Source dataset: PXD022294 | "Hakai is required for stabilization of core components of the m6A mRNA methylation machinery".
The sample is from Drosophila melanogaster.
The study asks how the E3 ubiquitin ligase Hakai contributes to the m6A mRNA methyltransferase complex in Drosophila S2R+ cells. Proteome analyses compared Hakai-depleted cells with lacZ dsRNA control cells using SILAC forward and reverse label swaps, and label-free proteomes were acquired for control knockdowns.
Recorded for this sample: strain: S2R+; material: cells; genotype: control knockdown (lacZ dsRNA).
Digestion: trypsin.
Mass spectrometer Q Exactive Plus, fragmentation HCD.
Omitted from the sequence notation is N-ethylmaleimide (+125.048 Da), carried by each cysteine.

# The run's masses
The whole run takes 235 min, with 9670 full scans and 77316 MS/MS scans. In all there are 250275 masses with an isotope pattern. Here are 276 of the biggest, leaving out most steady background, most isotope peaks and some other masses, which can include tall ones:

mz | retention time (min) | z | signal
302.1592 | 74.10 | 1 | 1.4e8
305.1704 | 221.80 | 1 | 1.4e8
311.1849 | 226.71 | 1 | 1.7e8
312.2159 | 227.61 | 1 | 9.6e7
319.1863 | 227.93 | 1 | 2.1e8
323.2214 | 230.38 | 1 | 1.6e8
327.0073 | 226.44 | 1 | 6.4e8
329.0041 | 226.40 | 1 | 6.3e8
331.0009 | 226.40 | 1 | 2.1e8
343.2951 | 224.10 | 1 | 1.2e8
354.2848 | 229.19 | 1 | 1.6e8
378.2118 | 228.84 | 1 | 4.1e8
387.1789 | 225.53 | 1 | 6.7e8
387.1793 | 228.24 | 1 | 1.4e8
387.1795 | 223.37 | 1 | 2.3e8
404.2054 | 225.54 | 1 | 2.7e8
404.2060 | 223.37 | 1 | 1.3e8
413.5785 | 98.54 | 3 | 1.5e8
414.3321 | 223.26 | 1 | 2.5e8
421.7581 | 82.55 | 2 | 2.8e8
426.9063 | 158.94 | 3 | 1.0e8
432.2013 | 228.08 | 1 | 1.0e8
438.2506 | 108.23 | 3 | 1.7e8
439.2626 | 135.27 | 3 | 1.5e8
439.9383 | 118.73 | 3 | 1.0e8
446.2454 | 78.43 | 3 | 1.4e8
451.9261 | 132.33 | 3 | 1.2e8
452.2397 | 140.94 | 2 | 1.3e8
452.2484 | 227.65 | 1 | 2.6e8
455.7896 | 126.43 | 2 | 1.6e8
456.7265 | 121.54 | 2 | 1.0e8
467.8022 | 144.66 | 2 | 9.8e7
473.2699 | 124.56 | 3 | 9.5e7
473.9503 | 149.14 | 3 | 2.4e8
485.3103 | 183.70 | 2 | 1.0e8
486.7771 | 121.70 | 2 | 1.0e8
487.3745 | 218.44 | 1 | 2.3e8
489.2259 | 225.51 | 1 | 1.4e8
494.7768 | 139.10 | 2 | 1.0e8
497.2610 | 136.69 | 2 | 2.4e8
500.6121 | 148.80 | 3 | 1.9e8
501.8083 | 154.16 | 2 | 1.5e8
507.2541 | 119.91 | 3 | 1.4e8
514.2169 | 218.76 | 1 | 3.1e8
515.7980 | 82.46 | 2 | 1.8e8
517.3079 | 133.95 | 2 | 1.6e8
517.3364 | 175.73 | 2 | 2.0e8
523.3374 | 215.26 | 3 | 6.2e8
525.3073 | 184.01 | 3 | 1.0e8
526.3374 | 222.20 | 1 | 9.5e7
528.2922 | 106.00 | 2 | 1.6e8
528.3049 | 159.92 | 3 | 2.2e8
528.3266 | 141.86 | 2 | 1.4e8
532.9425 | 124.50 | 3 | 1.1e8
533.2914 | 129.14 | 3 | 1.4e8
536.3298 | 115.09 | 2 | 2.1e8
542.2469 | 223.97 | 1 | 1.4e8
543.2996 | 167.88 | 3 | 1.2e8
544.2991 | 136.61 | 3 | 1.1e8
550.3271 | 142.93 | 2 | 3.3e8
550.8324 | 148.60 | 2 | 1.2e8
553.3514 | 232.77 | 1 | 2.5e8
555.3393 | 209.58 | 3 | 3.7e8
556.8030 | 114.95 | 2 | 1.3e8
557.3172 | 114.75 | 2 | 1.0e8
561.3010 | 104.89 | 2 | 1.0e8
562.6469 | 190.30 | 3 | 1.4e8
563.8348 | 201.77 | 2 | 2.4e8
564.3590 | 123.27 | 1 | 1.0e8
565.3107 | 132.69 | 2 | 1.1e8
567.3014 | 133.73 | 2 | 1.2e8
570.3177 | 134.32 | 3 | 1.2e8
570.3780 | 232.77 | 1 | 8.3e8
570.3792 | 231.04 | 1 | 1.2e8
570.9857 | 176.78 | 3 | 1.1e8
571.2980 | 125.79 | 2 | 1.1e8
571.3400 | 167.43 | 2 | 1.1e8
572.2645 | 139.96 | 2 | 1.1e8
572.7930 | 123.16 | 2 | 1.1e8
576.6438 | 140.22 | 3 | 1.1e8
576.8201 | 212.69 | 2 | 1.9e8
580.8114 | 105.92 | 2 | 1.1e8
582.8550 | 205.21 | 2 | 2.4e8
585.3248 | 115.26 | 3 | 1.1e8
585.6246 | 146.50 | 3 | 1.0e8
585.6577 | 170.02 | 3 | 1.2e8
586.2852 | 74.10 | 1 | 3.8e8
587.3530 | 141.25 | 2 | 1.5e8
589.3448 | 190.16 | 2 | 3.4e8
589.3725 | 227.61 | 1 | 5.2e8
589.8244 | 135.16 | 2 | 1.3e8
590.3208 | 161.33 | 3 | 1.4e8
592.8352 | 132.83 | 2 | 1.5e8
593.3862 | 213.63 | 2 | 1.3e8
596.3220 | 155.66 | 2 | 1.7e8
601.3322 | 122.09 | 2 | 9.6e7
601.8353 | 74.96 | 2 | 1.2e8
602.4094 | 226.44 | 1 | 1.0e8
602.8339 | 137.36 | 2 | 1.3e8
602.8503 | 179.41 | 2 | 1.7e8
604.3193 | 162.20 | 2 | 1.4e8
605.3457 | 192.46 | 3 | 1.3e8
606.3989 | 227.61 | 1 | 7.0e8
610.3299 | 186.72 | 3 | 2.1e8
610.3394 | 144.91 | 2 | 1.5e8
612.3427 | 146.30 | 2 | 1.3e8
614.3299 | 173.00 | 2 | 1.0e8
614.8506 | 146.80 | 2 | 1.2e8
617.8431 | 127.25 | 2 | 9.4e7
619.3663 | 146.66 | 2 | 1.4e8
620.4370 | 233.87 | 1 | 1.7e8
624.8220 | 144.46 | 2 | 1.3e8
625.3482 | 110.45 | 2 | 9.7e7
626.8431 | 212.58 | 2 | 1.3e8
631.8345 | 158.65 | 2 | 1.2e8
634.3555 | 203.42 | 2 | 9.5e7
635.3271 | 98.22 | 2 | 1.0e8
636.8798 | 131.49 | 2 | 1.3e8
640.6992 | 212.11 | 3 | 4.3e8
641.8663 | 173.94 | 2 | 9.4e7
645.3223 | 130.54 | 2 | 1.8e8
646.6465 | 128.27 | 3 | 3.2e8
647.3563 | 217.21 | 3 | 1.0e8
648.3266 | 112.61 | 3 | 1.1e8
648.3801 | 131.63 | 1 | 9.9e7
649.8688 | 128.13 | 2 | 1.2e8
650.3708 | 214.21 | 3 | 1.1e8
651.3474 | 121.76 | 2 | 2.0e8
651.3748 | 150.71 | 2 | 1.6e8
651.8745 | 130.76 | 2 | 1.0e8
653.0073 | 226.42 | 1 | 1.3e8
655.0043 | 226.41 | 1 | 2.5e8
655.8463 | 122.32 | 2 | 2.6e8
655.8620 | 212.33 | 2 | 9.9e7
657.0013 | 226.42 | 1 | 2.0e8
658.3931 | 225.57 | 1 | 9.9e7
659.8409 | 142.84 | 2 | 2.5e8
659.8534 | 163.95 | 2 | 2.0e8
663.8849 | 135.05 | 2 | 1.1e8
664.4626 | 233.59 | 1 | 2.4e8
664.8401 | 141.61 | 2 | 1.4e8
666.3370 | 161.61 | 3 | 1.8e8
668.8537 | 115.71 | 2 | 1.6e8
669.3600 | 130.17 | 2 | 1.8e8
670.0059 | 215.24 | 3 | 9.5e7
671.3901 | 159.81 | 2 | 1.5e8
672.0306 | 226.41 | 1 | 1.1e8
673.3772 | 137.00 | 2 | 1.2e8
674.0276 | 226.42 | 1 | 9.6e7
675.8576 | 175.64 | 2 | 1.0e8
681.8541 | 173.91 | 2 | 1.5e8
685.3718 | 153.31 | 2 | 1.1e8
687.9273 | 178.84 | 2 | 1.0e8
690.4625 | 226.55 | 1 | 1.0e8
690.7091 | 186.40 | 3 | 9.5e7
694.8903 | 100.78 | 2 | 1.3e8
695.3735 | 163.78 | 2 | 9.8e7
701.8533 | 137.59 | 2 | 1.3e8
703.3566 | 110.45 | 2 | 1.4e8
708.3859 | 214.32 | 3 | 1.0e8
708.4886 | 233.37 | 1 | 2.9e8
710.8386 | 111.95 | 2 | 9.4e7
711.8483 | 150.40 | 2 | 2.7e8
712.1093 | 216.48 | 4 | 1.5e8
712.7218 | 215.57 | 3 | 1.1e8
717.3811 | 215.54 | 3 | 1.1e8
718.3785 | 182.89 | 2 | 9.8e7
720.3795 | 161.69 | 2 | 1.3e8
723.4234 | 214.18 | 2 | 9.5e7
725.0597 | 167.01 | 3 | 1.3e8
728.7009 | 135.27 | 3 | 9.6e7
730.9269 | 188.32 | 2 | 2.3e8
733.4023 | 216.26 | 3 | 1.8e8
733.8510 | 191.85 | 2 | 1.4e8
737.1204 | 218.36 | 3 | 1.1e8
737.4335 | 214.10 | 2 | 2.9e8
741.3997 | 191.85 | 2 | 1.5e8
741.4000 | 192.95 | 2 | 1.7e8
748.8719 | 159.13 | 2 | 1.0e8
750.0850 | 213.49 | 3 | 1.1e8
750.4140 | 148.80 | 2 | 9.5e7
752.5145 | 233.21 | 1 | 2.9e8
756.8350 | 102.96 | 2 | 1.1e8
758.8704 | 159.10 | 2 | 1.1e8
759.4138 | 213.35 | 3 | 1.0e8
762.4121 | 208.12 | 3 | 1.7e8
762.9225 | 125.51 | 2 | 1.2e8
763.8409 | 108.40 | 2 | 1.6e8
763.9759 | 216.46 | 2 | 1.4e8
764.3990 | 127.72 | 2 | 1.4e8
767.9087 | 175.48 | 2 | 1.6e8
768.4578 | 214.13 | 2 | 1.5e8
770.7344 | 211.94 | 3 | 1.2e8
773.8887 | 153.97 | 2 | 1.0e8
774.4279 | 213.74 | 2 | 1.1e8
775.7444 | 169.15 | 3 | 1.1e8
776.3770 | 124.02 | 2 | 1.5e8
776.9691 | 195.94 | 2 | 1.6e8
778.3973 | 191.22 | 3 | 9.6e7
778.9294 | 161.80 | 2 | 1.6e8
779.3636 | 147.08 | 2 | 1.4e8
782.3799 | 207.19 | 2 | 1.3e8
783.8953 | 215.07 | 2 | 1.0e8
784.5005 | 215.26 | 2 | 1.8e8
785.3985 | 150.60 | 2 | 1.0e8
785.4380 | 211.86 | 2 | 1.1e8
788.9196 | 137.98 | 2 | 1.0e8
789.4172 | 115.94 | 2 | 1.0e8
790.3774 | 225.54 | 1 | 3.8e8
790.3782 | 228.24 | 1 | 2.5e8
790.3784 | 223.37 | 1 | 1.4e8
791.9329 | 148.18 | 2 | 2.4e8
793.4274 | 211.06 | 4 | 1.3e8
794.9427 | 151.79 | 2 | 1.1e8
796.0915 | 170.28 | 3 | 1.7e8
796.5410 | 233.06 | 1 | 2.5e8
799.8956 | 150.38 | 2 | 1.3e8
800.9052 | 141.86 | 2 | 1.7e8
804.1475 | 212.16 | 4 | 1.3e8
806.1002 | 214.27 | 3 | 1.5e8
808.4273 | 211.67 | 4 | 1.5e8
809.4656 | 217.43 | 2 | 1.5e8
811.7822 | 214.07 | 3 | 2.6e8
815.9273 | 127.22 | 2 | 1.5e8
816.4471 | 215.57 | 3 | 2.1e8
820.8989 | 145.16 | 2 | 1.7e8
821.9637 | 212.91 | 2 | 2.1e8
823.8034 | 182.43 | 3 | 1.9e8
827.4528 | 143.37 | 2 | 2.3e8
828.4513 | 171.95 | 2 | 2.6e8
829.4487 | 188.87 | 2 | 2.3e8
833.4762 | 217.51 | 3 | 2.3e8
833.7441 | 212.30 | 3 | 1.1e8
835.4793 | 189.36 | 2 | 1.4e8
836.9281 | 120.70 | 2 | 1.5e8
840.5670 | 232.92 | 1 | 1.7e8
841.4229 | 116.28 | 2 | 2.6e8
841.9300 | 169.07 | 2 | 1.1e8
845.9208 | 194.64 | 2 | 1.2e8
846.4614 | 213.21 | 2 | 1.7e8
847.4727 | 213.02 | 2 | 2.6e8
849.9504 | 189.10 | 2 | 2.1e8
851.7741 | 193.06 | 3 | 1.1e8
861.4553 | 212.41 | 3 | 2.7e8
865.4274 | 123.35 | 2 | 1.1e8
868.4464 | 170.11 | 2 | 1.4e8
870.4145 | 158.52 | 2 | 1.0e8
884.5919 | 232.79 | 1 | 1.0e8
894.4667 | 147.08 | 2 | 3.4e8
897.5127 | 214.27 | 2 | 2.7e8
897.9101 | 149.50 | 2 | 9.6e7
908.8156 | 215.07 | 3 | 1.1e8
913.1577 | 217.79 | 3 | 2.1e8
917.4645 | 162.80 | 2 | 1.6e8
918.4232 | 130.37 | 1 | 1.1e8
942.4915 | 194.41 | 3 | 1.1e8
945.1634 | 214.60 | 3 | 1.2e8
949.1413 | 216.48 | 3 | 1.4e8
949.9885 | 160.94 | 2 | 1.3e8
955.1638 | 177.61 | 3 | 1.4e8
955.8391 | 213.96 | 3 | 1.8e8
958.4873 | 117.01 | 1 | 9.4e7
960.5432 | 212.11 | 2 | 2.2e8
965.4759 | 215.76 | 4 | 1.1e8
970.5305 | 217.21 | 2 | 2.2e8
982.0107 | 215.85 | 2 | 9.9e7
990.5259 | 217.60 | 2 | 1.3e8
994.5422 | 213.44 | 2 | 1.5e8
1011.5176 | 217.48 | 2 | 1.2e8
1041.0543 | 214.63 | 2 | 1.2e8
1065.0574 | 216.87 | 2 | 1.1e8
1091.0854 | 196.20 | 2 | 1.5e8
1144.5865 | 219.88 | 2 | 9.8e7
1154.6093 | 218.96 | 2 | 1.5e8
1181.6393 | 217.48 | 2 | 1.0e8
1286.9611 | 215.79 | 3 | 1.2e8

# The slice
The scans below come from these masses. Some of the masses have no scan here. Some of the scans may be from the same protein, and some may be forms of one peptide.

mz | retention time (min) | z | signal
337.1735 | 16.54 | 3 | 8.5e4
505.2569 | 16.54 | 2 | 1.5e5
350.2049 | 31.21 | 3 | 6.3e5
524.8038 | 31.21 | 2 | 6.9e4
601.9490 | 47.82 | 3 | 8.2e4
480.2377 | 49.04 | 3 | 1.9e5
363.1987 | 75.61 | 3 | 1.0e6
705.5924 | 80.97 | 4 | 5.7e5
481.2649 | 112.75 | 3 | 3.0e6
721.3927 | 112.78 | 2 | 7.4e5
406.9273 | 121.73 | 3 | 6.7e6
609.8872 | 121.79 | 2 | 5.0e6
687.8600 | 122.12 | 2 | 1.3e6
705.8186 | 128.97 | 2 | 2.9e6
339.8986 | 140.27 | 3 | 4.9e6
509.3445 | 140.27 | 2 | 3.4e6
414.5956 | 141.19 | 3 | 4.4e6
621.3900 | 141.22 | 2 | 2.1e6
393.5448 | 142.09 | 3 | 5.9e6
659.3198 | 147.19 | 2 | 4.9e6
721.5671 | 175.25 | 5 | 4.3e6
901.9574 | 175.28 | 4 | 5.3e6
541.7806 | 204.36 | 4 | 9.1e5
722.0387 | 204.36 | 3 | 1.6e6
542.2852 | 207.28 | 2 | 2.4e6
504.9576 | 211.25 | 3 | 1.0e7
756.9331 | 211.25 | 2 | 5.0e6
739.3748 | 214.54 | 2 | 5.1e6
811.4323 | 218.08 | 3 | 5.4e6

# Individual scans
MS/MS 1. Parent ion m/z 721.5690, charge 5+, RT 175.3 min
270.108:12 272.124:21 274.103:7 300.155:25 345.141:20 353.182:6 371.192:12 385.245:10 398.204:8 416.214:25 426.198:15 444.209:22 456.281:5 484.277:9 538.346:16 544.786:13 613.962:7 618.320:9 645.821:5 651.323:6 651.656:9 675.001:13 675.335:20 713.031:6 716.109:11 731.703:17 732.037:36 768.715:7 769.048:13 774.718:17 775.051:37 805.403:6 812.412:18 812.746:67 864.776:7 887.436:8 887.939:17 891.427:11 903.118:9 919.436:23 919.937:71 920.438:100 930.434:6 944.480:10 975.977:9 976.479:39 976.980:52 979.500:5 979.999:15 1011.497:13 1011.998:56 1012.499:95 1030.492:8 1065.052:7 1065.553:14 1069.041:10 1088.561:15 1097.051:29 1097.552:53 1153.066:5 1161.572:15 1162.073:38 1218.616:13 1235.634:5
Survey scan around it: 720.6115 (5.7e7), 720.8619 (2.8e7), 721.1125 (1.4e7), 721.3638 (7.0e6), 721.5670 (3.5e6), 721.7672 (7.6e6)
Suggested sequence: LSSILNDEVHQQHQASSANPLVFPYQFQHLR
Probability: 0.60
Could also be: another sequence or form, probability 0.40
From: Ubiquitin carboxyl-terminal hydrolase puf (puf, Q9VC56), if the peptide is right
Assignments: 544.786 is y8 2+, 618.320 is y9 2+, 979.500 is y17-NH3 2+, 1030.492 is b19 2+, 1088.561 is y8, 1218.616 is b11-H2O, 1235.634 is y9

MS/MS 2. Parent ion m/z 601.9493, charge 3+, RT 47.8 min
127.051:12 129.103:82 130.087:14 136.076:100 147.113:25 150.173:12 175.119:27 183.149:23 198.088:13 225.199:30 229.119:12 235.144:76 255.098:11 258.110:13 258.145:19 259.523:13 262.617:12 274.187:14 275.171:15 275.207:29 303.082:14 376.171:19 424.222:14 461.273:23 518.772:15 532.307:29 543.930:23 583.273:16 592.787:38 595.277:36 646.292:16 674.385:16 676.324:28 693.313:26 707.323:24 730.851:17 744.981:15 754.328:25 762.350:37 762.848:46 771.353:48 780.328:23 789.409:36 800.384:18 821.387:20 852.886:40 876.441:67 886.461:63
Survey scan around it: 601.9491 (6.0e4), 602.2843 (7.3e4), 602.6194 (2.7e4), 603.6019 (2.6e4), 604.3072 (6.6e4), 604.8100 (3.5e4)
Suggested sequence: VYQM(+15.99)DHQPLNTGEQK
Probability: 0.99
Could also be: n/a
From: Ubiquitin carboxyl-terminal hydrolase puf (puf, Q9VC56)
Assignments: 129.103 is y1-H2O, 130.087 is y1-NH3, 136.076 is immonium Y, 147.113 is y1, 235.144 is a2, 258.110 is int. EQ, 258.145 is y2-NH3, 275.171 is y2, 676.324 is y6, 707.323 is y12 2+, 762.350 is y13-H2O 2+, 762.848 is y13-H2O 2+ M+1, 771.353 is y13 2+, 789.409 is y7, 852.886 is y14 2+, 886.461 is y8

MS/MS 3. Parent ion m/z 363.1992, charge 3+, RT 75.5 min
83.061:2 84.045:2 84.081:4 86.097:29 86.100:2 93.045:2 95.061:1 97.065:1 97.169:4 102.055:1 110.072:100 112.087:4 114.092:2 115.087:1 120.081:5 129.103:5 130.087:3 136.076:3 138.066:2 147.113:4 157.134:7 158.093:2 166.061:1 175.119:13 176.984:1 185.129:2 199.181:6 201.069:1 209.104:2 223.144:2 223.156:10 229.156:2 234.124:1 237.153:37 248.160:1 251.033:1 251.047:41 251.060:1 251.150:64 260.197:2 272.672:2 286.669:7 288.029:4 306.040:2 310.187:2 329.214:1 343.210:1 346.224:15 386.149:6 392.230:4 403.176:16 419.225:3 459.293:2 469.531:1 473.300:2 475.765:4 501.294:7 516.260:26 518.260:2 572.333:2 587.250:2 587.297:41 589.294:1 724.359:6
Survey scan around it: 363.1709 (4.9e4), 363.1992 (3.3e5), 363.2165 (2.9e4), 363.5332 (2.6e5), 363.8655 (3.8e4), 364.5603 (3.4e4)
Suggested sequence: HLIHALCR
Probability: 0.99
Could also be: n/a
From: Ubiquitin carboxyl-terminal hydrolase puf (puf, Q9VC56)
Assignments: 86.097 is immonium L/I, 110.072 is immonium H, 112.087 is immonium R-NH3, 157.134 is int. AL-CO, 158.093 is y1-NH3, 175.119 is y1, 185.129 is int. AL, 209.104 is int. HA, 223.156 is a2, 251.150 is b2, 286.669 is b5 2+, 343.210 is b6 2+, 346.224 is b3-H2O, 386.149 is y2-NH3, 403.176 is y2, 419.225 is y6 2+, 473.300 is a4, 475.765 is y7 2+, 501.294 is b4, 516.260 is y3, 572.333 is b5, 587.297 is y4, 724.359 is y5

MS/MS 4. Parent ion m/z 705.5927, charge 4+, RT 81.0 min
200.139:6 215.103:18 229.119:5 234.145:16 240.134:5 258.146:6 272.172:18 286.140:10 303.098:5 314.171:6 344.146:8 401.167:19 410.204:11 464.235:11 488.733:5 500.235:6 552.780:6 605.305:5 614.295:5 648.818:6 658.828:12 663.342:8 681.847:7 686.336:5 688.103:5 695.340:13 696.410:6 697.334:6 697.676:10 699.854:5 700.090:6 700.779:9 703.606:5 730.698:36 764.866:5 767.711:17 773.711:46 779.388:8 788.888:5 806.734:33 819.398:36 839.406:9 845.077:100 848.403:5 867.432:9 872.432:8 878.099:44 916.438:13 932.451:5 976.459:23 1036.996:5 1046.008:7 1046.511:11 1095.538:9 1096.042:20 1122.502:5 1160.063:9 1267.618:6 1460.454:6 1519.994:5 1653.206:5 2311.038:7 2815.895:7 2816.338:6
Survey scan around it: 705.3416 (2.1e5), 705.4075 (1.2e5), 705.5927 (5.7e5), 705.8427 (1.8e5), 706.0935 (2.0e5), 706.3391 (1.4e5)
Suggested sequence: ADVDVEVEVEEKDKEKPAQTDTESK isolated at M+1
Probability: 0.99
Could also be: n/a
From: Ubiquitin carboxyl-terminal hydrolase puf (puf, Q9VC56)
Assignments: 215.103 is int. DV, 229.119 is int. VE, 234.145 is y2, 258.146 is a3, 286.140 is b3, 314.171 is int. VDV, 344.146 is int. DVE, 401.167 is b4, 464.235 is y4, 488.733 is y9 2+, 500.235 is b5, 552.780 is y10 2+, 658.828 is y23 4+, 697.676 is y18 3+, 730.698 is y19 3+, 773.711 is y20 3+, 806.734 is y21 3+, 819.398 is b22 3+, 845.077 is y22 3+, 867.432 is y15 2+, 878.099 is y23 3+, 916.438 is y24 3+, 976.459 is y9, 1036.996 is y18-H2O 2+, 1046.008 is y18 2+, 1046.511 is y18 2+ M+1, 1095.538 is y19 2+, 1096.042 is y19 2+ M+1, 1160.063 is y20 2+

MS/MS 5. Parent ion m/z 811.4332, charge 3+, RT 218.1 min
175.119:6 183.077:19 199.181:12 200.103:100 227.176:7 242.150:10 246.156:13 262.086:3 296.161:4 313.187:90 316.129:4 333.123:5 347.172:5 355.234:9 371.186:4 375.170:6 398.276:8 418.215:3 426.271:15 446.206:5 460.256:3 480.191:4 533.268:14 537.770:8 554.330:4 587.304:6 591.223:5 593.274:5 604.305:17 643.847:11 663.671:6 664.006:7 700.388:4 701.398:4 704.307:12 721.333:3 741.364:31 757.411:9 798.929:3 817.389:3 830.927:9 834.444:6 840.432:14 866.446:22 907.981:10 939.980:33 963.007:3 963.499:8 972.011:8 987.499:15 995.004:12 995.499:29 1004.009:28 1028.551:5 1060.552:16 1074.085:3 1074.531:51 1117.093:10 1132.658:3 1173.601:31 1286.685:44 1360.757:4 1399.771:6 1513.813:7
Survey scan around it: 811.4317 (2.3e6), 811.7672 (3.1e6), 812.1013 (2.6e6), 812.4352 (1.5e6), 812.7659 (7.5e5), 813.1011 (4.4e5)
Suggested sequence: AQLIQFAM(+15.99)NILVSFVHASAEAR
Probability: 0.99
Could also be: n/a
From: Ubiquitin carboxyl-terminal hydrolase puf (puf, Q9VC56)
Assignments: 175.119 is y1, 183.077 is b2-NH3, 199.181 is int. LI-CO, 200.103 is b2, 227.176 is int. LI, 242.150 is int. QL, 246.156 is y2, 262.086 is int. M(+15.99)N, 296.161 is b3-NH3, 313.187 is b3, 333.123 is int. AM(+15.99)N, 347.172 is int. QFA, 355.234 is int. QLI, 371.186 is y7 2+, 375.170 is int. M(+15.99)NI, 398.276 is a4, 426.271 is b4, 446.206 is int. AM(+15.99)NI, 460.256 is int. IQFA, 480.191 is int. FAM(+15.99)N, 533.268 is y5, 537.770 is y10 2+, 554.330 is b5, 587.304 is y11 2+, 604.305 is y6, 643.847 is y12 2+, 700.388 is y13 2+, 701.398 is b6, 741.364 is y7, 757.411 is y14 2+, 798.929 is y15-CH4SO 2+, 830.927 is y15 2+, 834.444 is y16-CH4SO 2+, 840.432 is y8, 866.446 is y16 2+, 907.981 is y17-CH4SO 2+, 939.980 is y17 2+, 972.011 is y18-CH4SO 2+, 987.499 is y9, 995.004 is y18-H2O 2+, 995.499 is y18-NH3 2+, 1004.009 is y18 2+, 1028.551 is y19-CH4SO 2+, 1060.552 is y19 2+, 1074.531 is y10, 1117.093 is y20 2+, 1173.601 is y11, 1286.685 is y12, 1399.771 is y13, 1513.813 is y14

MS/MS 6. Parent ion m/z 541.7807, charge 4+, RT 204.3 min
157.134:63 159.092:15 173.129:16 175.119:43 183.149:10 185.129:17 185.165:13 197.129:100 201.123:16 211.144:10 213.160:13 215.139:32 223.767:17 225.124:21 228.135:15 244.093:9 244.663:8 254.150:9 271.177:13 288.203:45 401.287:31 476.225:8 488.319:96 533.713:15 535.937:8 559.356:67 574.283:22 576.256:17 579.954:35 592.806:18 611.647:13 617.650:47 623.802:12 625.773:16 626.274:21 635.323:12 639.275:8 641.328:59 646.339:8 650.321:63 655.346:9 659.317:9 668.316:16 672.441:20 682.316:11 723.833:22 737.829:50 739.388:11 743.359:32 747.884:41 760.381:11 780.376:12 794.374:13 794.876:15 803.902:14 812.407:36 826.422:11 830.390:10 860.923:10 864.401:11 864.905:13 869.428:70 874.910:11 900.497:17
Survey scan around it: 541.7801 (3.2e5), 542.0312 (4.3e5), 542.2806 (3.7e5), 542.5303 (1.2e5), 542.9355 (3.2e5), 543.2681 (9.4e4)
Suggested sequence: ELALNEWRHDCLASLLR
Probability: 0.99
Could also be: n/a
From: Ubiquitin carboxyl-terminal hydrolase puf (puf, Q9VC56)
Assignments: 157.134 is int. LA-CO, 159.092 is immonium W, 173.129 is int. SL-CO, 175.119 is y1, 185.129 is int. LA, 201.123 is int. SL, 215.139 is a2, 225.124 is b2-H2O, 228.135 is int. LN, 244.093 is int. NE, 244.663 is y4 2+, 271.177 is y2-NH3, 288.203 is y2, 401.287 is y3, 488.319 is y4, 559.356 is y5, 579.954 is y13 3+, 617.650 is y14 3+, 623.802 is b10-H2O 2+, 641.328 is y15 3+, 646.339 is y10-NH3 2+, 672.441 is y6, 737.829 is b11-H2O 2+, 747.884 is y11 2+, 794.374 is b12-H2O 2+, 794.876 is b12-H2O 2+ M+1, 812.407 is y12 2+, 830.390 is b13-NH3 2+, 860.923 is y13-NH3 2+, 869.428 is y13 2+, 900.497 is y7

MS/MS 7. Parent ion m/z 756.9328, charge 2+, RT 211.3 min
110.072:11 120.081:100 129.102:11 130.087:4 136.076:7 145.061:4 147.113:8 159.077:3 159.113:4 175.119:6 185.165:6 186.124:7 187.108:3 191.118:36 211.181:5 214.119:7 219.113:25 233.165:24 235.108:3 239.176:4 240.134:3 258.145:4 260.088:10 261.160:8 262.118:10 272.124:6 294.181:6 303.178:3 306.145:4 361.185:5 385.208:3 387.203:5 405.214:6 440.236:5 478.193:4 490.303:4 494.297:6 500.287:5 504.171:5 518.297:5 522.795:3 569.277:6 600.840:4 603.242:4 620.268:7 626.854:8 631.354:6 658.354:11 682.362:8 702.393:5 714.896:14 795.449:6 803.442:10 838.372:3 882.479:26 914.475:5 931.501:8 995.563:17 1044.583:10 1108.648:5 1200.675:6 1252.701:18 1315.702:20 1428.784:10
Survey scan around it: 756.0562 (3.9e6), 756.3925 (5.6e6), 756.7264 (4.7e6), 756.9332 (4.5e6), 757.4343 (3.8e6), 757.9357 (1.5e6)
Suggested sequence: FIGSLISLLEHGAR
Probability: 0.99
Could also be: n/a
From: Ubiquitin carboxyl-terminal hydrolase puf (puf, Q9VC56)
Assignments: 110.072 is immonium H, 120.081 is immonium F, 145.061 is int. GS, 175.119 is y1, 233.165 is a2, 240.134 is int. IGS-H2O, 258.145 is int. IGS, 261.160 is b2, 303.178 is y3, 387.203 is b4-H2O, 405.214 is b4, 440.236 is y4, 490.303 is a5, 500.287 is b5-H2O, 518.297 is b5, 569.277 is y5, 626.854 is y12 2+, 682.362 is y6, 795.449 is y7, 882.479 is y8, 995.563 is y9, 1108.648 is y10, 1252.701 is y12

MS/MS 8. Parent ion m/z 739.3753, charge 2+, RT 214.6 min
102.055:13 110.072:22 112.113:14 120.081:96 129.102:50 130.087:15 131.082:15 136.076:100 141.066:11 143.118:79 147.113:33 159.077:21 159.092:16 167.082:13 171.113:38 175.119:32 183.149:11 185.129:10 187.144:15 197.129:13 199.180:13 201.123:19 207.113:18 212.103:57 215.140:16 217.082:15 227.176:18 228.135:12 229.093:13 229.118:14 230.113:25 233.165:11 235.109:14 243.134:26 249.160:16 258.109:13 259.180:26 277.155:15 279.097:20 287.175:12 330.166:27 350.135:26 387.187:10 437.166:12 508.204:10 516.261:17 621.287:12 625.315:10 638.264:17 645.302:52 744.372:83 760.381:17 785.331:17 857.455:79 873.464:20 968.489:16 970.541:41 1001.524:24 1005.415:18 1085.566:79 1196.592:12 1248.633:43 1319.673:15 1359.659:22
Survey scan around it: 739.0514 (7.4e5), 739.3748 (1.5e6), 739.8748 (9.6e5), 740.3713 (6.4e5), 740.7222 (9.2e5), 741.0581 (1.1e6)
Suggested sequence: ASAYDLLVELCR
Probability: 0.90
Could also be: n/a
From: Ubiquitin carboxyl-terminal hydrolase puf (puf, Q9VC56)
Assignments: 102.055 is immonium E, 131.082 is a2, 136.076 is immonium Y, 141.066 is b2-H2O, 159.077 is b2, 175.119 is y1, 199.180 is int. LL-CO, 201.123 is int. DL-CO, 207.113 is int. AY-CO, 212.103 is b3-H2O, 215.140 is int. EL-CO, 227.176 is int. LL, 229.118 is int. DL, 230.113 is b3, 235.109 is int. AY, 243.134 is int. EL, 279.097 is int. YD, 350.135 is int. AYD, 437.166 is int. SAYD, 508.204 is b5, 516.261 is y3, 621.287 is b6, 645.302 is y4, 744.372 is y5, 857.455 is y6, 970.541 is y7, 1085.566 is y8, 1248.633 is y9, 1319.673 is y10

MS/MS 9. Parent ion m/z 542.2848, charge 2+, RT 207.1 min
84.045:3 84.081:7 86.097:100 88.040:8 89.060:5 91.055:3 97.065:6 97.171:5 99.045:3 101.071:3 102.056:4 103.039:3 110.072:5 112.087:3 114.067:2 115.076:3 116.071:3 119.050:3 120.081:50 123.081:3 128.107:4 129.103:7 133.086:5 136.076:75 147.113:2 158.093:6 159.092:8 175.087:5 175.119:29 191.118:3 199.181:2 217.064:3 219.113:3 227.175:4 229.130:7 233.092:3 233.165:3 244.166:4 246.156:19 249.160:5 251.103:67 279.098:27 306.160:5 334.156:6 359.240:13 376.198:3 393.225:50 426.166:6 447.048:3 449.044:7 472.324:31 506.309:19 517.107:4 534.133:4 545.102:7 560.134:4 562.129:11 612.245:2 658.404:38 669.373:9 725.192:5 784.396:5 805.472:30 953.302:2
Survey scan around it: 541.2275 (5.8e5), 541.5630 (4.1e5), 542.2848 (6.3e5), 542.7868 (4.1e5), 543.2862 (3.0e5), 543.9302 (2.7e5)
Suggested sequence: DYFWLLAR
Probability: 0.99
Could also be: n/a
From: Ubiquitin carboxyl-terminal hydrolase puf (puf, Q9VC56)
Assignments: 86.097 is immonium L/I, 88.040 is a1, 112.087 is immonium R-NH3, 120.081 is immonium F, 136.076 is immonium Y, 158.093 is y1-NH3, 159.092 is immonium W, 175.119 is y1, 199.181 is int. LL-CO, 227.175 is int. LL, 229.130 is y2-NH3, 246.156 is y2, 251.103 is a2, 279.098 is b2, 306.160 is int. FW-CO, 334.156 is int. FW, 359.240 is y3, 426.166 is b3, 472.324 is y4, 612.245 is b4, 658.404 is y5, 805.472 is y6

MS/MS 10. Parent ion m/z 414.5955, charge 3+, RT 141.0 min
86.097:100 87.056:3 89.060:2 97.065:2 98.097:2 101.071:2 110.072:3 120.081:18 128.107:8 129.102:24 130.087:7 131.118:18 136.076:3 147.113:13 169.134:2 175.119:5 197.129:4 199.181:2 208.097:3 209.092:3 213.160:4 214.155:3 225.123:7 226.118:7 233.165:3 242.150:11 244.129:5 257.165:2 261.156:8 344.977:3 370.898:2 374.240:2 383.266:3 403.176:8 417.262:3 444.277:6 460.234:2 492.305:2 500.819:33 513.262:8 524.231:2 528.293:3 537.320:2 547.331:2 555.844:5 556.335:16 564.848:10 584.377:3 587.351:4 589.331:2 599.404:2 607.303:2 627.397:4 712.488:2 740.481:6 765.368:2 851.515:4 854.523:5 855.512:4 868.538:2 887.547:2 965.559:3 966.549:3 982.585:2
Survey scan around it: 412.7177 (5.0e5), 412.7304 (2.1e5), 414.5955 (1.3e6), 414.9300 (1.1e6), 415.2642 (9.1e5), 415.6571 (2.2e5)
Suggested sequence: LQLFRPLLNK
Probability: 0.99
Could also be: n/a
From: Ubiquitin carboxyl-terminal hydrolase puf (puf, Q9VC56)
Assignments: 86.097 is immonium L/I, 87.056 is immonium N, 101.071 is immonium Q, 120.081 is immonium F, 129.102 is y1-H2O, 130.087 is y1-NH3, 147.113 is y1, 214.155 is a2, 225.123 is b2-NH3, 242.150 is b2, 244.129 is y2-NH3, 261.156 is y2, 374.240 is y3, 417.262 is int. LFR, 444.277 is y7 2+, 492.305 is y8-NH3 2+, 500.819 is y8 2+, 556.335 is y9-NH3 2+, 564.848 is y9 2+, 584.377 is y5, 740.481 is y6, 851.515 is b7-NH3, 868.538 is b7, 887.547 is y7

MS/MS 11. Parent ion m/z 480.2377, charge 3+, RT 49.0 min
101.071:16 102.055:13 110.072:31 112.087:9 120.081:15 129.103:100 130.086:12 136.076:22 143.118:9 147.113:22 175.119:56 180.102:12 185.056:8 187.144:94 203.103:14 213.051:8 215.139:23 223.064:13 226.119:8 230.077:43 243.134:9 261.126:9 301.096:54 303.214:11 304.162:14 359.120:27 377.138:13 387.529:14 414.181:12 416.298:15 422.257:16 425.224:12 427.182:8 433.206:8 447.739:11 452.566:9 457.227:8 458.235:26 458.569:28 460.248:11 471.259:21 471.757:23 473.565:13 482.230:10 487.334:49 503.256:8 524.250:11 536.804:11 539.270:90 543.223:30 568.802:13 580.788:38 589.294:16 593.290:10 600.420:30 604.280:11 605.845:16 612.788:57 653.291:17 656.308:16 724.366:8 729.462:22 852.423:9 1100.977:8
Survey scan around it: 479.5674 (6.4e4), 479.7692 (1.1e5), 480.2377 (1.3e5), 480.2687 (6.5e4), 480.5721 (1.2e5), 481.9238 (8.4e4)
Suggested sequence: TLM(+15.99)PQQYKEER
Probability: 0.99
Could also be: n/a
From: Ubiquitin carboxyl-terminal hydrolase puf (puf, Q9VC56)
Assignments: 101.071 is immonium Q, 102.055 is immonium E, 112.087 is immonium R-NH3, 136.076 is immonium Y, 175.119 is y1, 187.144 is a2, 215.139 is b2, 304.162 is y2, 433.206 is y3, 482.230 is y7-NH3 2+, 539.270 is y8 2+, 580.788 is y9-CH4SO 2+, 604.280 is y9-NH3 2+, 612.788 is y9 2+, 724.366 is y5, 852.423 is y6
Likely also present: DNELALKR/2 at m/z 479.77, with 230.077 is b2, 303.214 is y2, 359.120 is b3, 416.298 is y3, 487.334 is y4, 600.420 is y5, 729.462 is y6

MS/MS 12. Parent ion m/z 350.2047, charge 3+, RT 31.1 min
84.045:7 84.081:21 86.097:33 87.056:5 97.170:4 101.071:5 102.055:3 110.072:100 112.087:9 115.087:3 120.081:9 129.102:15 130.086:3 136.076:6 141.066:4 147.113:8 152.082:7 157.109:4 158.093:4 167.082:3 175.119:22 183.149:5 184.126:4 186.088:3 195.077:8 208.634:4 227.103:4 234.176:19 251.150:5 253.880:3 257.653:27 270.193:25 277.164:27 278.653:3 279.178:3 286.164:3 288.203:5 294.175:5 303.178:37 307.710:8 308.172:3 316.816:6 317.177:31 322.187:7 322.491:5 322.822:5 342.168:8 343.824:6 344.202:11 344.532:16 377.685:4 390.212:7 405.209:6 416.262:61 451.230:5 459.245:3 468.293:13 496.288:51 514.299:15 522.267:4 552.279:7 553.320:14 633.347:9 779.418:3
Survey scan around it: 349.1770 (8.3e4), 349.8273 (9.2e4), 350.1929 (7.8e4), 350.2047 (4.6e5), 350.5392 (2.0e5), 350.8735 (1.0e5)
Suggested sequence: RLPEHLQR
Probability: 0.99
Could also be: n/a
From: Ubiquitin carboxyl-terminal hydrolase puf (puf, Q9VC56)
Assignments: 84.045 is immonium E-H2O, 86.097 is immonium L/I, 101.071 is immonium Q, 102.055 is immonium E, 110.072 is immonium H, 112.087 is immonium R-NH3, 157.109 is y1-H2O, 158.093 is y1-NH3, 175.119 is y1, 184.126 is b3 2+, 208.634 is y3 2+, 227.103 is int. PE, 251.150 is int. HL, 270.193 is b2, 277.164 is y4 2+, 303.178 is y2, 308.172 is b5-H2O 2+, 317.177 is b5 2+, 344.202 is precursor-H2O 3+, 344.532 is precursor-NH3 3+, 390.212 is y6 2+, 416.262 is y3, 468.293 is a4, 496.288 is b4, 553.320 is y4, 633.347 is b5, 779.418 is y6

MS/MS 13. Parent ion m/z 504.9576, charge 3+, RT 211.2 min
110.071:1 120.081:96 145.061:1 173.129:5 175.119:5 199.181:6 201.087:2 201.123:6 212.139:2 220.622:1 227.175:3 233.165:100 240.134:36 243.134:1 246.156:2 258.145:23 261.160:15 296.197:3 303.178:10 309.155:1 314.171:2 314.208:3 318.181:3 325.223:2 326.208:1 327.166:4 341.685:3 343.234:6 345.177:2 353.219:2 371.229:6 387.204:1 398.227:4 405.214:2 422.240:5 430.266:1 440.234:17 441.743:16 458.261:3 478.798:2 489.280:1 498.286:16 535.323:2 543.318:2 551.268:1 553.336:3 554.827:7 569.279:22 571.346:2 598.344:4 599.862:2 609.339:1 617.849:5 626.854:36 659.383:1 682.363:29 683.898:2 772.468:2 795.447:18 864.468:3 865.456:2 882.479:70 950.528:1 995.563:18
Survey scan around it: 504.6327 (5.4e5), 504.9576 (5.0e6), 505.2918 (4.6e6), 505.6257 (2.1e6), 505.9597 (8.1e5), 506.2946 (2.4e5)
Same neutral mass as scan 7, at another charge and at about the same time. Recurring here: that scan's y3, y4, y5, y6, y7, y8, y9 and y12 2+.
Suggested sequence: FIGSLISLLEHGAR
Probability: 0.99
Could also be: n/a
From: Ubiquitin carboxyl-terminal hydrolase puf (puf, Q9VC56)
Assignments: 110.071 is immonium H, 120.081 is immonium F, 145.061 is int. GS, 173.129 is int. SL-CO, 175.119 is y1, 199.181 is int. LI-CO, 201.123 is int. SL, 220.622 is y4 2+, 227.175 is int. LI, 233.165 is a2, 240.134 is int. IGS-H2O, 243.134 is int. LE, 246.156 is y2, 258.145 is int. IGS, 261.160 is b2, 296.197 is int. SLI-H2O, 303.178 is y3, 314.208 is int. SLI, 318.181 is b3, 341.685 is y6 2+, 371.229 is int. IGSL, 387.204 is b4-H2O, 398.227 is y7 2+, 405.214 is b4, 440.234 is y4, 441.743 is y8 2+, 489.280 is y9-H2O 2+, 498.286 is y9 2+, 551.268 is y5-H2O, 554.827 is y10 2+, 569.279 is y5, 598.344 is y11 2+, 617.849 is y12-H2O 2+, 626.854 is y12 2+, 682.363 is y6, 795.447 is y7, 864.468 is y8-H2O, 865.456 is y8-NH3, 882.479 is y8, 995.563 is y9

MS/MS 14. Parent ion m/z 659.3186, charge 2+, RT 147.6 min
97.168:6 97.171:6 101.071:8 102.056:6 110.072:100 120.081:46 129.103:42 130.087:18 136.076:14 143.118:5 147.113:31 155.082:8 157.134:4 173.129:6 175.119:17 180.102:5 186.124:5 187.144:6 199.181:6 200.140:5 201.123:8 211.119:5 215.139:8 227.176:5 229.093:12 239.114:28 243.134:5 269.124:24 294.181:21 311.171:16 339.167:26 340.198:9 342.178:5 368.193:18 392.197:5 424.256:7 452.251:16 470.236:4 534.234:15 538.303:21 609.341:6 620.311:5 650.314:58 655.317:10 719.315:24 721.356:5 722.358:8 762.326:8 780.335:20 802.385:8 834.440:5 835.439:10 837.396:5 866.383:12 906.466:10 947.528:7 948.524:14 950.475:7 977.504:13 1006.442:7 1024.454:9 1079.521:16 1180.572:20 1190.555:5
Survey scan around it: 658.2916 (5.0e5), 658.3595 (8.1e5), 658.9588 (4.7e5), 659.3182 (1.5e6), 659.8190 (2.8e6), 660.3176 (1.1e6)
Suggested sequence: HTELCAPFFK
Probability: 0.99
Could also be: n/a
From: Ubiquitin carboxyl-terminal hydrolase puf (puf, Q9VC56)
Assignments: 102.056 is immonium E, 110.072 is immonium H, 120.081 is immonium F, 129.103 is y1-H2O, 130.087 is y1-NH3, 147.113 is y1, 211.119 is a2, 215.139 is int. EL-CO, 239.114 is b2, 243.134 is int. EL, 294.181 is y2, 392.197 is int. PFF, 538.303 is y4, 609.341 is y5, 650.314 is precursor-H2O 2+, 762.326 is b6-H2O, 780.335 is b6, 837.396 is y6, 950.475 is y7, 1006.442 is b8-H2O, 1024.454 is b8, 1079.521 is y8, 1180.572 is y9
Likely also present: NNLAGAEDLFVR/2 at m/z 659.84, with 175.119 is y1, 229.093 is b2, 342.178 is b3, 470.236 is b5, 906.466 is y8, 977.504 is y9

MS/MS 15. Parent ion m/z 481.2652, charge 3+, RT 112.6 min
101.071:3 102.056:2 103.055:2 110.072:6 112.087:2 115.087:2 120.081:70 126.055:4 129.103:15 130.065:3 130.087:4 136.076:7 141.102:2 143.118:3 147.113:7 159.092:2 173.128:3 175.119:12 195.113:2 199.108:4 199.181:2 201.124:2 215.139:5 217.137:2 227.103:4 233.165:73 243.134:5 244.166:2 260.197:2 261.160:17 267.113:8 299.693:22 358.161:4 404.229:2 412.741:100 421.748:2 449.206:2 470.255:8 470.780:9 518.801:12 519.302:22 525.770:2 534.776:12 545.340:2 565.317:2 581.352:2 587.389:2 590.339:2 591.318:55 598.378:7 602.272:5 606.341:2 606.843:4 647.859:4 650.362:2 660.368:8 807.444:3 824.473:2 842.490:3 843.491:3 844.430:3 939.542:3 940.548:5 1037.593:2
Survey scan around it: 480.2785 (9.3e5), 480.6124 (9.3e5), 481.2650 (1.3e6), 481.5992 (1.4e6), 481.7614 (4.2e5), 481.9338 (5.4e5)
Suggested sequence: FILEDPEPAVRR
Probability: 0.99
Could also be: n/a
From: Ubiquitin carboxyl-terminal hydrolase puf (puf, Q9VC56)
Assignments: 102.056 is immonium E, 112.087 is immonium R-NH3, 120.081 is immonium F, 175.119 is y1, 199.108 is int. PE-CO, 215.139 is int. LE-CO, 227.103 is int. PE, 233.165 is a2, 243.134 is int. LE, 261.160 is b2, 299.693 is y5 2+, 358.161 is int. LED, 404.229 is y7-NH3 2+, 412.741 is y7 2+, 470.255 is y8 2+, 525.770 is y9-H2O 2+, 534.776 is y9 2+, 581.352 is y5-NH3, 591.318 is y10 2+, 598.378 is y5, 647.859 is y11 2+, 650.362 is int. PEPAVR, 807.444 is y7-NH3, 824.473 is y7

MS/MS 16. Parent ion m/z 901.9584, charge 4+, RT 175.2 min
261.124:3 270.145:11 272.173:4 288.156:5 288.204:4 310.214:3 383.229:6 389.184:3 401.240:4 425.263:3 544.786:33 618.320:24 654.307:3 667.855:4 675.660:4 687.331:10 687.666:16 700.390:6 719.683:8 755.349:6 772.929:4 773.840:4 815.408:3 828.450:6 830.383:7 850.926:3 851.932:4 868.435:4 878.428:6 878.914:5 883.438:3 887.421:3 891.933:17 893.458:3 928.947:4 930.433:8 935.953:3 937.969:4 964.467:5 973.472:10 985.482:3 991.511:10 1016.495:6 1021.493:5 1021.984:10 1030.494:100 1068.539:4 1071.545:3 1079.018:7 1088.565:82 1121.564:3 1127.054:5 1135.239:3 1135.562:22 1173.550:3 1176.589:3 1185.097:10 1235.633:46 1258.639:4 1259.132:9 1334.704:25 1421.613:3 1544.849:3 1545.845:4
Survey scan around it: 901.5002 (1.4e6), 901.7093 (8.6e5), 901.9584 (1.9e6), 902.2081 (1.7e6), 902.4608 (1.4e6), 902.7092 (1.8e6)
Suggested sequence: LSSILNDEVHQQHQASSANPLVFPYQFQHLR isolated at M+1
Probability: 0.99
Could also be: n/a
From: Ubiquitin carboxyl-terminal hydrolase puf (puf, Q9VC56)
Assignments: 261.124 is int. PY, 270.145 is b3-H2O, 288.156 is b3, 288.204 is y2, 310.214 is int. PLV, 383.229 is b4-H2O, 389.184 is int. PYQ, 401.240 is b4, 425.263 is y3, 544.786 is y8 2+, 618.320 is y9 2+, 667.855 is y10 2+, 687.331 is b19 3+, 687.666 is b19 3+ M+1, 700.390 is y5, 719.683 is b20 3+, 772.929 is y12 2+, 815.408 is b14 2+, 828.450 is y6, 850.926 is b15 2+, 928.947 is b17-H2O 2+, 964.467 is b18-H2O 2+, 973.472 is b18 2+, 991.511 is y7, 1021.493 is b19-H2O 2+, 1021.984 is b19-NH3 2+, 1030.494 is b19 2+, 1068.539 is y27 3+, 1071.545 is y8-NH3, 1079.018 is b20 2+, 1088.565 is y8, 1127.054 is b21-NH3 2+, 1135.239 is y29 3+, 1135.562 is b21 2+, 1176.589 is b22-NH3 2+, 1185.097 is b22 2+, 1235.633 is y9, 1258.639 is b23 2+, 1259.132 is b23 2+ M+1, 1334.704 is y10, 1544.849 is y12, 1545.845 is y12 M+1

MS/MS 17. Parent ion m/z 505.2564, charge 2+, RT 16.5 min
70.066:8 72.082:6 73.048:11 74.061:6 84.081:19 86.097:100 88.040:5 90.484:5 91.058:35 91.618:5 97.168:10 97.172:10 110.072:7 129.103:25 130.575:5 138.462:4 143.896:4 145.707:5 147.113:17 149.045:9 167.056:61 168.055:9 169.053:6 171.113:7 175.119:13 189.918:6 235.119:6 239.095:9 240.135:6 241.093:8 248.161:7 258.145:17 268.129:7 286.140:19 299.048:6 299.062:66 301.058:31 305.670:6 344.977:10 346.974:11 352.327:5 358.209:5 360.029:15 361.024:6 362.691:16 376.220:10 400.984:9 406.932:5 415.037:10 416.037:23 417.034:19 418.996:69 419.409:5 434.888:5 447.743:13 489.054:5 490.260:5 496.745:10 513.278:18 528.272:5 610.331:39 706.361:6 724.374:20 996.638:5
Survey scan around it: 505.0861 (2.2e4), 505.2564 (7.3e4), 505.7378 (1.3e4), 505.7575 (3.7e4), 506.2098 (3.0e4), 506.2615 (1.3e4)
Suggested sequence: DGINPHQTK
Probability: 0.99
Could also be: n/a
From: Ubiquitin carboxyl-terminal hydrolase puf (puf, Q9VC56)
Assignments: 70.066 is immonium P, 74.061 is immonium T, 84.081 is immonium K-NH3, 86.097 is immonium L/I, 88.040 is a1, 110.072 is immonium H, 129.103 is y1-H2O, 147.113 is y1, 248.161 is y2, 258.145 is a3, 268.129 is b3-H2O, 286.140 is b3, 305.670 is y5 2+, 358.209 is y3-H2O, 362.691 is y6 2+, 376.220 is y3, 447.743 is y8 2+, 496.745 is precursor-NH3 2+, 513.278 is y4, 610.331 is y5, 706.361 is y6-H2O, 724.374 is y6

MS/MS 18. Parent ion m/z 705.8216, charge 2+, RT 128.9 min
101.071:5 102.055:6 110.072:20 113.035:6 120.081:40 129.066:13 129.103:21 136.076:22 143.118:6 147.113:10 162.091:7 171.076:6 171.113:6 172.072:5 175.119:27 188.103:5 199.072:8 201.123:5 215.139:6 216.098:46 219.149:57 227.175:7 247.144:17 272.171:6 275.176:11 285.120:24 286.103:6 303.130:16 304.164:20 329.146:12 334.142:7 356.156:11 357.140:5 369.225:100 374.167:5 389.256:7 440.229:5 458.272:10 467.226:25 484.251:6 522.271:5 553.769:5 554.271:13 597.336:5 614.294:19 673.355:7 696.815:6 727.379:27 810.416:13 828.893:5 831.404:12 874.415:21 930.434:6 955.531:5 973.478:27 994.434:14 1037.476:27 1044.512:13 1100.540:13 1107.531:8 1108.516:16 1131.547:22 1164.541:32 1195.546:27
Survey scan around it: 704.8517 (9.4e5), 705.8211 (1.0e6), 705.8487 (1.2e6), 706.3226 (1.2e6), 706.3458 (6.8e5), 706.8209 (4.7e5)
Suggested sequence: TNSAYM(+15.99)LFYER
Probability: 0.99
Could also be: n/a
From: Ubiquitin carboxyl-terminal hydrolase puf (puf, Q9VC56)
Assignments: 102.055 is immonium E, 120.081 is immonium F, 136.076 is immonium Y, 175.119 is y1, 188.103 is a2, 199.072 is b2-NH3, 216.098 is b2, 285.120 is b3-H2O, 286.103 is b3-NH3, 303.130 is b3, 304.164 is y2, 356.156 is b4-H2O, 357.140 is b4-NH3, 374.167 is b4, 467.226 is y3, 614.294 is y4, 696.815 is precursor-H2O 2+, 727.379 is y5, 810.416 is y6-CH4SO, 874.415 is y6, 973.478 is y7-CH4SO, 1037.476 is y7, 1044.512 is y8-CH4SO, 1108.516 is y8, 1131.547 is y9-CH4SO, 1195.546 is y9

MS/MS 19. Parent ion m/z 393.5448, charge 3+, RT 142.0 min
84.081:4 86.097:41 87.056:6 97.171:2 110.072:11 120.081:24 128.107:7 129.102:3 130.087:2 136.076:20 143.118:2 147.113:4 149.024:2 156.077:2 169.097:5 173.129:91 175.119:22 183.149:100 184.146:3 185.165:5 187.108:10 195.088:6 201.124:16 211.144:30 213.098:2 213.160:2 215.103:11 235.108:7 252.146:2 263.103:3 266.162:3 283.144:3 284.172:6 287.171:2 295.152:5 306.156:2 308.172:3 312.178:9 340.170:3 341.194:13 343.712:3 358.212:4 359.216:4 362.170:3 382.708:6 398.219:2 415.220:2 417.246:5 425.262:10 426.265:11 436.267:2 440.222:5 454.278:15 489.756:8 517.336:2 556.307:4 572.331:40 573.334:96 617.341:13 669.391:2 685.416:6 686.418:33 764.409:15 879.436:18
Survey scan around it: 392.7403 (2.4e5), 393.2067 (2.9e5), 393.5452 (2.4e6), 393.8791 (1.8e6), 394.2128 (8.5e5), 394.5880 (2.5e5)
Suggested sequence: SLVDFYLGHK
Probability: 0.99
Could also be: n/a
From: Ubiquitin carboxyl-terminal hydrolase puf (puf, Q9VC56)
Assignments: 84.081 is immonium K-NH3, 86.097 is immonium L/I, 110.072 is immonium H, 120.081 is immonium F, 129.102 is y1-H2O, 130.087 is y1-NH3, 136.076 is immonium Y, 147.113 is y1, 173.129 is a2, 201.124 is b2, 266.162 is y2-H2O, 284.172 is y2, 308.172 is int. LGH, 341.194 is y3, 362.170 is int. VDF, 382.708 is y6 2+, 415.220 is b4, 436.267 is y4-H2O, 440.222 is y7 2+, 454.278 is y4, 489.756 is y8 2+, 617.341 is y5, 764.409 is y6, 879.436 is y7

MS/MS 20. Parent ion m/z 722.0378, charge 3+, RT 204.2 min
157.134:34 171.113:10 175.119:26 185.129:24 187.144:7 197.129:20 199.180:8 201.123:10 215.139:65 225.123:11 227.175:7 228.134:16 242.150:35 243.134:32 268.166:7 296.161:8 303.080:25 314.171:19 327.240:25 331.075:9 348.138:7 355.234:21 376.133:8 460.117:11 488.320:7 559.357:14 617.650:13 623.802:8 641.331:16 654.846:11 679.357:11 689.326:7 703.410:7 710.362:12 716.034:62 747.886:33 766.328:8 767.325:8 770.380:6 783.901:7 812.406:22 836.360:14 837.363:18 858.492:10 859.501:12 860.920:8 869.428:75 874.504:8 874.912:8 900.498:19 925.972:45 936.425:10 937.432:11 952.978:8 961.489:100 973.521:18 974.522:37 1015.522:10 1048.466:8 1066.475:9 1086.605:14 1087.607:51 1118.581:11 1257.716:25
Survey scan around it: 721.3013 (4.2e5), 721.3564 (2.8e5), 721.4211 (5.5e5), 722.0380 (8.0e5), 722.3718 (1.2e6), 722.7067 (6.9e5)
Same neutral mass as scan 6, in a different charge state and at about the same time. The peaks in common include that scan's y4, y5, y7, y11 2+, y12 2+, y13 2+, y14 3+ and y15 3+.
Suggested sequence: ELALNEWRHDCLASLLR
Probability: 0.99
Could also be: n/a
From: Ubiquitin carboxyl-terminal hydrolase puf (puf, Q9VC56)
Assignments: 157.134 is int. LA-CO, 175.119 is y1, 185.129 is int. LA, 199.180 is int. LL-CO, 201.123 is int. SL, 215.139 is a2, 225.123 is b2-H2O, 227.175 is int. LL, 228.134 is int. LN, 243.134 is b2, 296.161 is b3-H2O, 314.171 is b3, 488.320 is y4, 559.357 is y5, 617.650 is y14 3+, 623.802 is b10-H2O 2+, 641.331 is y15 3+, 654.846 is y10 2+, 716.034 is precursor-H2O 3+, 747.886 is y11 2+, 812.406 is y12 2+, 860.920 is y13-NH3 2+, 869.428 is y13 2+, 900.498 is y7, 925.972 is y14 2+, 952.978 is y15-NH3 2+, 961.489 is y15 2+, 1015.522 is y8

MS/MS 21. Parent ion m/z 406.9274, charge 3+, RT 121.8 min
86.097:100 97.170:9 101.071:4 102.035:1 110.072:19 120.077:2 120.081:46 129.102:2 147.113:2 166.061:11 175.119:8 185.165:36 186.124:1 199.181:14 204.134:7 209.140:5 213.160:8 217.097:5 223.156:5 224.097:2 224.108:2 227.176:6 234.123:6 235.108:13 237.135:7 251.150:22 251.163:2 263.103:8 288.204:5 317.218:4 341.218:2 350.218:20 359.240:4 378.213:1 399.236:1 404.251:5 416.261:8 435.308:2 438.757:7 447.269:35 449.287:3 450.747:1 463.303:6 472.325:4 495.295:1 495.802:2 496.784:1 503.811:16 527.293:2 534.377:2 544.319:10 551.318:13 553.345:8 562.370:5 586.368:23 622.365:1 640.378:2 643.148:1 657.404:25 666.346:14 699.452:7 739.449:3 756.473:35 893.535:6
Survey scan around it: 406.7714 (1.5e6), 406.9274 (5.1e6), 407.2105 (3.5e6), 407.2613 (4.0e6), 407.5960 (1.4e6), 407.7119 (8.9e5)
Suggested sequence: LVIHVIQQLR
Probability: 0.99
Could also be: n/a
From: Ubiquitin carboxyl-terminal hydrolase puf (puf, Q9VC56)
Assignments: 86.097 is immonium L/I, 101.071 is immonium Q, 110.072 is immonium H, 175.119 is y1, 185.165 is a2, 209.140 is int. HV-CO, 213.160 is b2, 223.156 is int. IH-CO, 237.135 is int. HV, 251.150 is int. IH, 288.204 is y2, 341.218 is int. VIQ, 350.218 is int. VIH, 399.236 is y3-NH3, 416.261 is y3, 435.308 is a4, 438.757 is y7-NH3 2+, 447.269 is y7 2+, 449.287 is int. VIHV, 463.303 is b4, 495.295 is y8-NH3 2+, 503.811 is y8 2+, 527.293 is y4-NH3, 534.377 is a5, 544.319 is y4, 553.345 is y9 2+, 562.370 is b5, 640.378 is y5-NH3, 657.404 is y5, 739.449 is y6-NH3, 756.473 is y6, 893.535 is y7

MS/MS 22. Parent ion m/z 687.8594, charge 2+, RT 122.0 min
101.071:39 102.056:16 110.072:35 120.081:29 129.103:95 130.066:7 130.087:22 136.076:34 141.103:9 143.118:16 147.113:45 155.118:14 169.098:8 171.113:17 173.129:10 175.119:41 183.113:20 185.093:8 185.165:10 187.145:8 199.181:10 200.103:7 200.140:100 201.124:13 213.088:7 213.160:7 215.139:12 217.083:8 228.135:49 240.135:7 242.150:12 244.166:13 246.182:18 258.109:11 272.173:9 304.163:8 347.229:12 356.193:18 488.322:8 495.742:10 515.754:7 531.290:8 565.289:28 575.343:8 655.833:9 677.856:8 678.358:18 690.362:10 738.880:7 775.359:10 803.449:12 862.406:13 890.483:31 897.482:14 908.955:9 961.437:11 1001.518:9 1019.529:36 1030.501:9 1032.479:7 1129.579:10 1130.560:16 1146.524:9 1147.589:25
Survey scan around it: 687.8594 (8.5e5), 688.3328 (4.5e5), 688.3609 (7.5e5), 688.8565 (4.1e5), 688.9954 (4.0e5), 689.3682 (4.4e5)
Suggested sequence: NLQESLDEVTVK
Probability: 0.99
Could also be: n/a
From: Ubiquitin carboxyl-terminal hydrolase puf (puf, Q9VC56)
Assignments: 101.071 is immonium Q, 102.056 is immonium E, 129.103 is y1-H2O, 130.087 is y1-NH3, 147.113 is y1, 200.140 is a2, 228.135 is b2, 246.182 is y2, 347.229 is y3, 356.193 is b3, 565.289 is y10-H2O 2+, 575.343 is y5, 690.362 is y6, 803.449 is y7, 890.483 is y8, 1001.518 is y9-H2O, 1019.529 is y9, 1129.579 is y10-H2O, 1130.560 is y10-NH3, 1147.589 is y10

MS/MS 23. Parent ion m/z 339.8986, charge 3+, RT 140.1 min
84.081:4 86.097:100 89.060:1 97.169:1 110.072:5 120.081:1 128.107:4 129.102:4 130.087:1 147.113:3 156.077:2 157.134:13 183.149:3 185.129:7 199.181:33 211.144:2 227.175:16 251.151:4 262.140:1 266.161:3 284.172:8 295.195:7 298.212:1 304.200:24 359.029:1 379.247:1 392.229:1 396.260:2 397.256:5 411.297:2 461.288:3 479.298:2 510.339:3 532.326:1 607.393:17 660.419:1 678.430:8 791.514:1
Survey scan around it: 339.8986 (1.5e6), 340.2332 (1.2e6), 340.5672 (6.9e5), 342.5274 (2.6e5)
Suggested sequence: LLLAPLLHK
Probability: 0.99
Could also be: n/a
From: Ubiquitin carboxyl-terminal hydrolase puf (puf, Q9VC56)
Assignments: 84.081 is immonium K-NH3, 86.097 is immonium L/I, 110.072 is immonium H, 129.102 is y1-H2O, 130.087 is y1-NH3, 147.113 is y1, 157.134 is int. LA-CO, 183.149 is int. PL-CO, 185.129 is int. LA, 199.181 is a2, 211.144 is int. PL, 227.175 is b2, 251.151 is int. LH, 266.161 is y2-H2O, 284.172 is y2, 298.212 is int. LLA, 304.200 is y5 2+, 379.247 is y3-H2O, 396.260 is y7 2+, 397.256 is y3, 411.297 is b4, 461.288 is int. PLLH, 510.339 is y4, 607.393 is y5, 678.430 is y6, 791.514 is y7

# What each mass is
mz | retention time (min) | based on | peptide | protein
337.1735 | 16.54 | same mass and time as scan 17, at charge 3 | DGINPHQTK | puf
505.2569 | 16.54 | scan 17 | DGINPHQTK | puf
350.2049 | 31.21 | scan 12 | RLPEHLQR | puf
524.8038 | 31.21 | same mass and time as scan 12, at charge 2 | RLPEHLQR | puf
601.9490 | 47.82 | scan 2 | VYQM(+15.99)DHQPLNTGEQK | puf
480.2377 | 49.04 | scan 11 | TLM(+15.99)PQQYKEER | puf
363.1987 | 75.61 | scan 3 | HLIHALCR | puf
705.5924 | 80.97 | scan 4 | ADVDVEVEVEEKDKEKPAQTDTESK isolated at M+1 | puf
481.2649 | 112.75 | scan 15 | FILEDPEPAVRR | puf
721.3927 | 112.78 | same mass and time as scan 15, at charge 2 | FILEDPEPAVRR | puf
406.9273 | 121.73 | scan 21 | LVIHVIQQLR | puf
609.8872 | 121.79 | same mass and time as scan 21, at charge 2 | LVIHVIQQLR | puf
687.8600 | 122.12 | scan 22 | NLQESLDEVTVK | puf
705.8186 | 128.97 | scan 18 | TNSAYM(+15.99)LFYER | puf
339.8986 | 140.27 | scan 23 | LLLAPLLHK | puf
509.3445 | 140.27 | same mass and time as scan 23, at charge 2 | LLLAPLLHK | puf
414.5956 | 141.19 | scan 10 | LQLFRPLLNK | puf
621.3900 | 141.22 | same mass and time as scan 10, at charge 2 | LQLFRPLLNK | puf
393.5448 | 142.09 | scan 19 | SLVDFYLGHK | puf
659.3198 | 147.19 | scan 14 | HTELCAPFFK | puf
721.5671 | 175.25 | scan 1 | LSSILNDEVHQQHQASSANPLVFPYQFQHLR (uncertain) | puf, if the peptide is right
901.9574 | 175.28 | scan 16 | LSSILNDEVHQQHQASSANPLVFPYQFQHLR isolated at M+1 | puf
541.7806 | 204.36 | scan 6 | ELALNEWRHDCLASLLR | puf
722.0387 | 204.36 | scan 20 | ELALNEWRHDCLASLLR | puf
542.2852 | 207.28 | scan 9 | DYFWLLAR | puf
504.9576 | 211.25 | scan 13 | FIGSLISLLEHGAR | puf
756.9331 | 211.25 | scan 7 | FIGSLISLLEHGAR | puf
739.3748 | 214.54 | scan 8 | ASAYDLLVELCR | puf
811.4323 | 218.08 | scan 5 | AQLIQFAM(+15.99)NILVSFVHASAEAR | puf

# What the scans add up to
- Scans 2, 3, 4, 5, 6, 7, 8, 9, 10, 11, 12, 13, 14, 15, 16, 17, 18, 19, 20, 21, 22 and 23: 20 peptides of Ubiquitin carboxyl-terminal hydrolase puf (puf, Q9VC56). These scans cover residues 1650-1666, 1705-1735, 1742-1763, 1781-1792, 1811-1819, 1855-1862, 1962-1973, 2084-2098, 2161-2172, 2243-2253, 2369-2387, 2423-2447, 2533-2542, 2663-2672, 2701-2714, 2749-2758, 2834-2850 and 2870-2879 of its 3912 residues. Scan 1 may belong here too.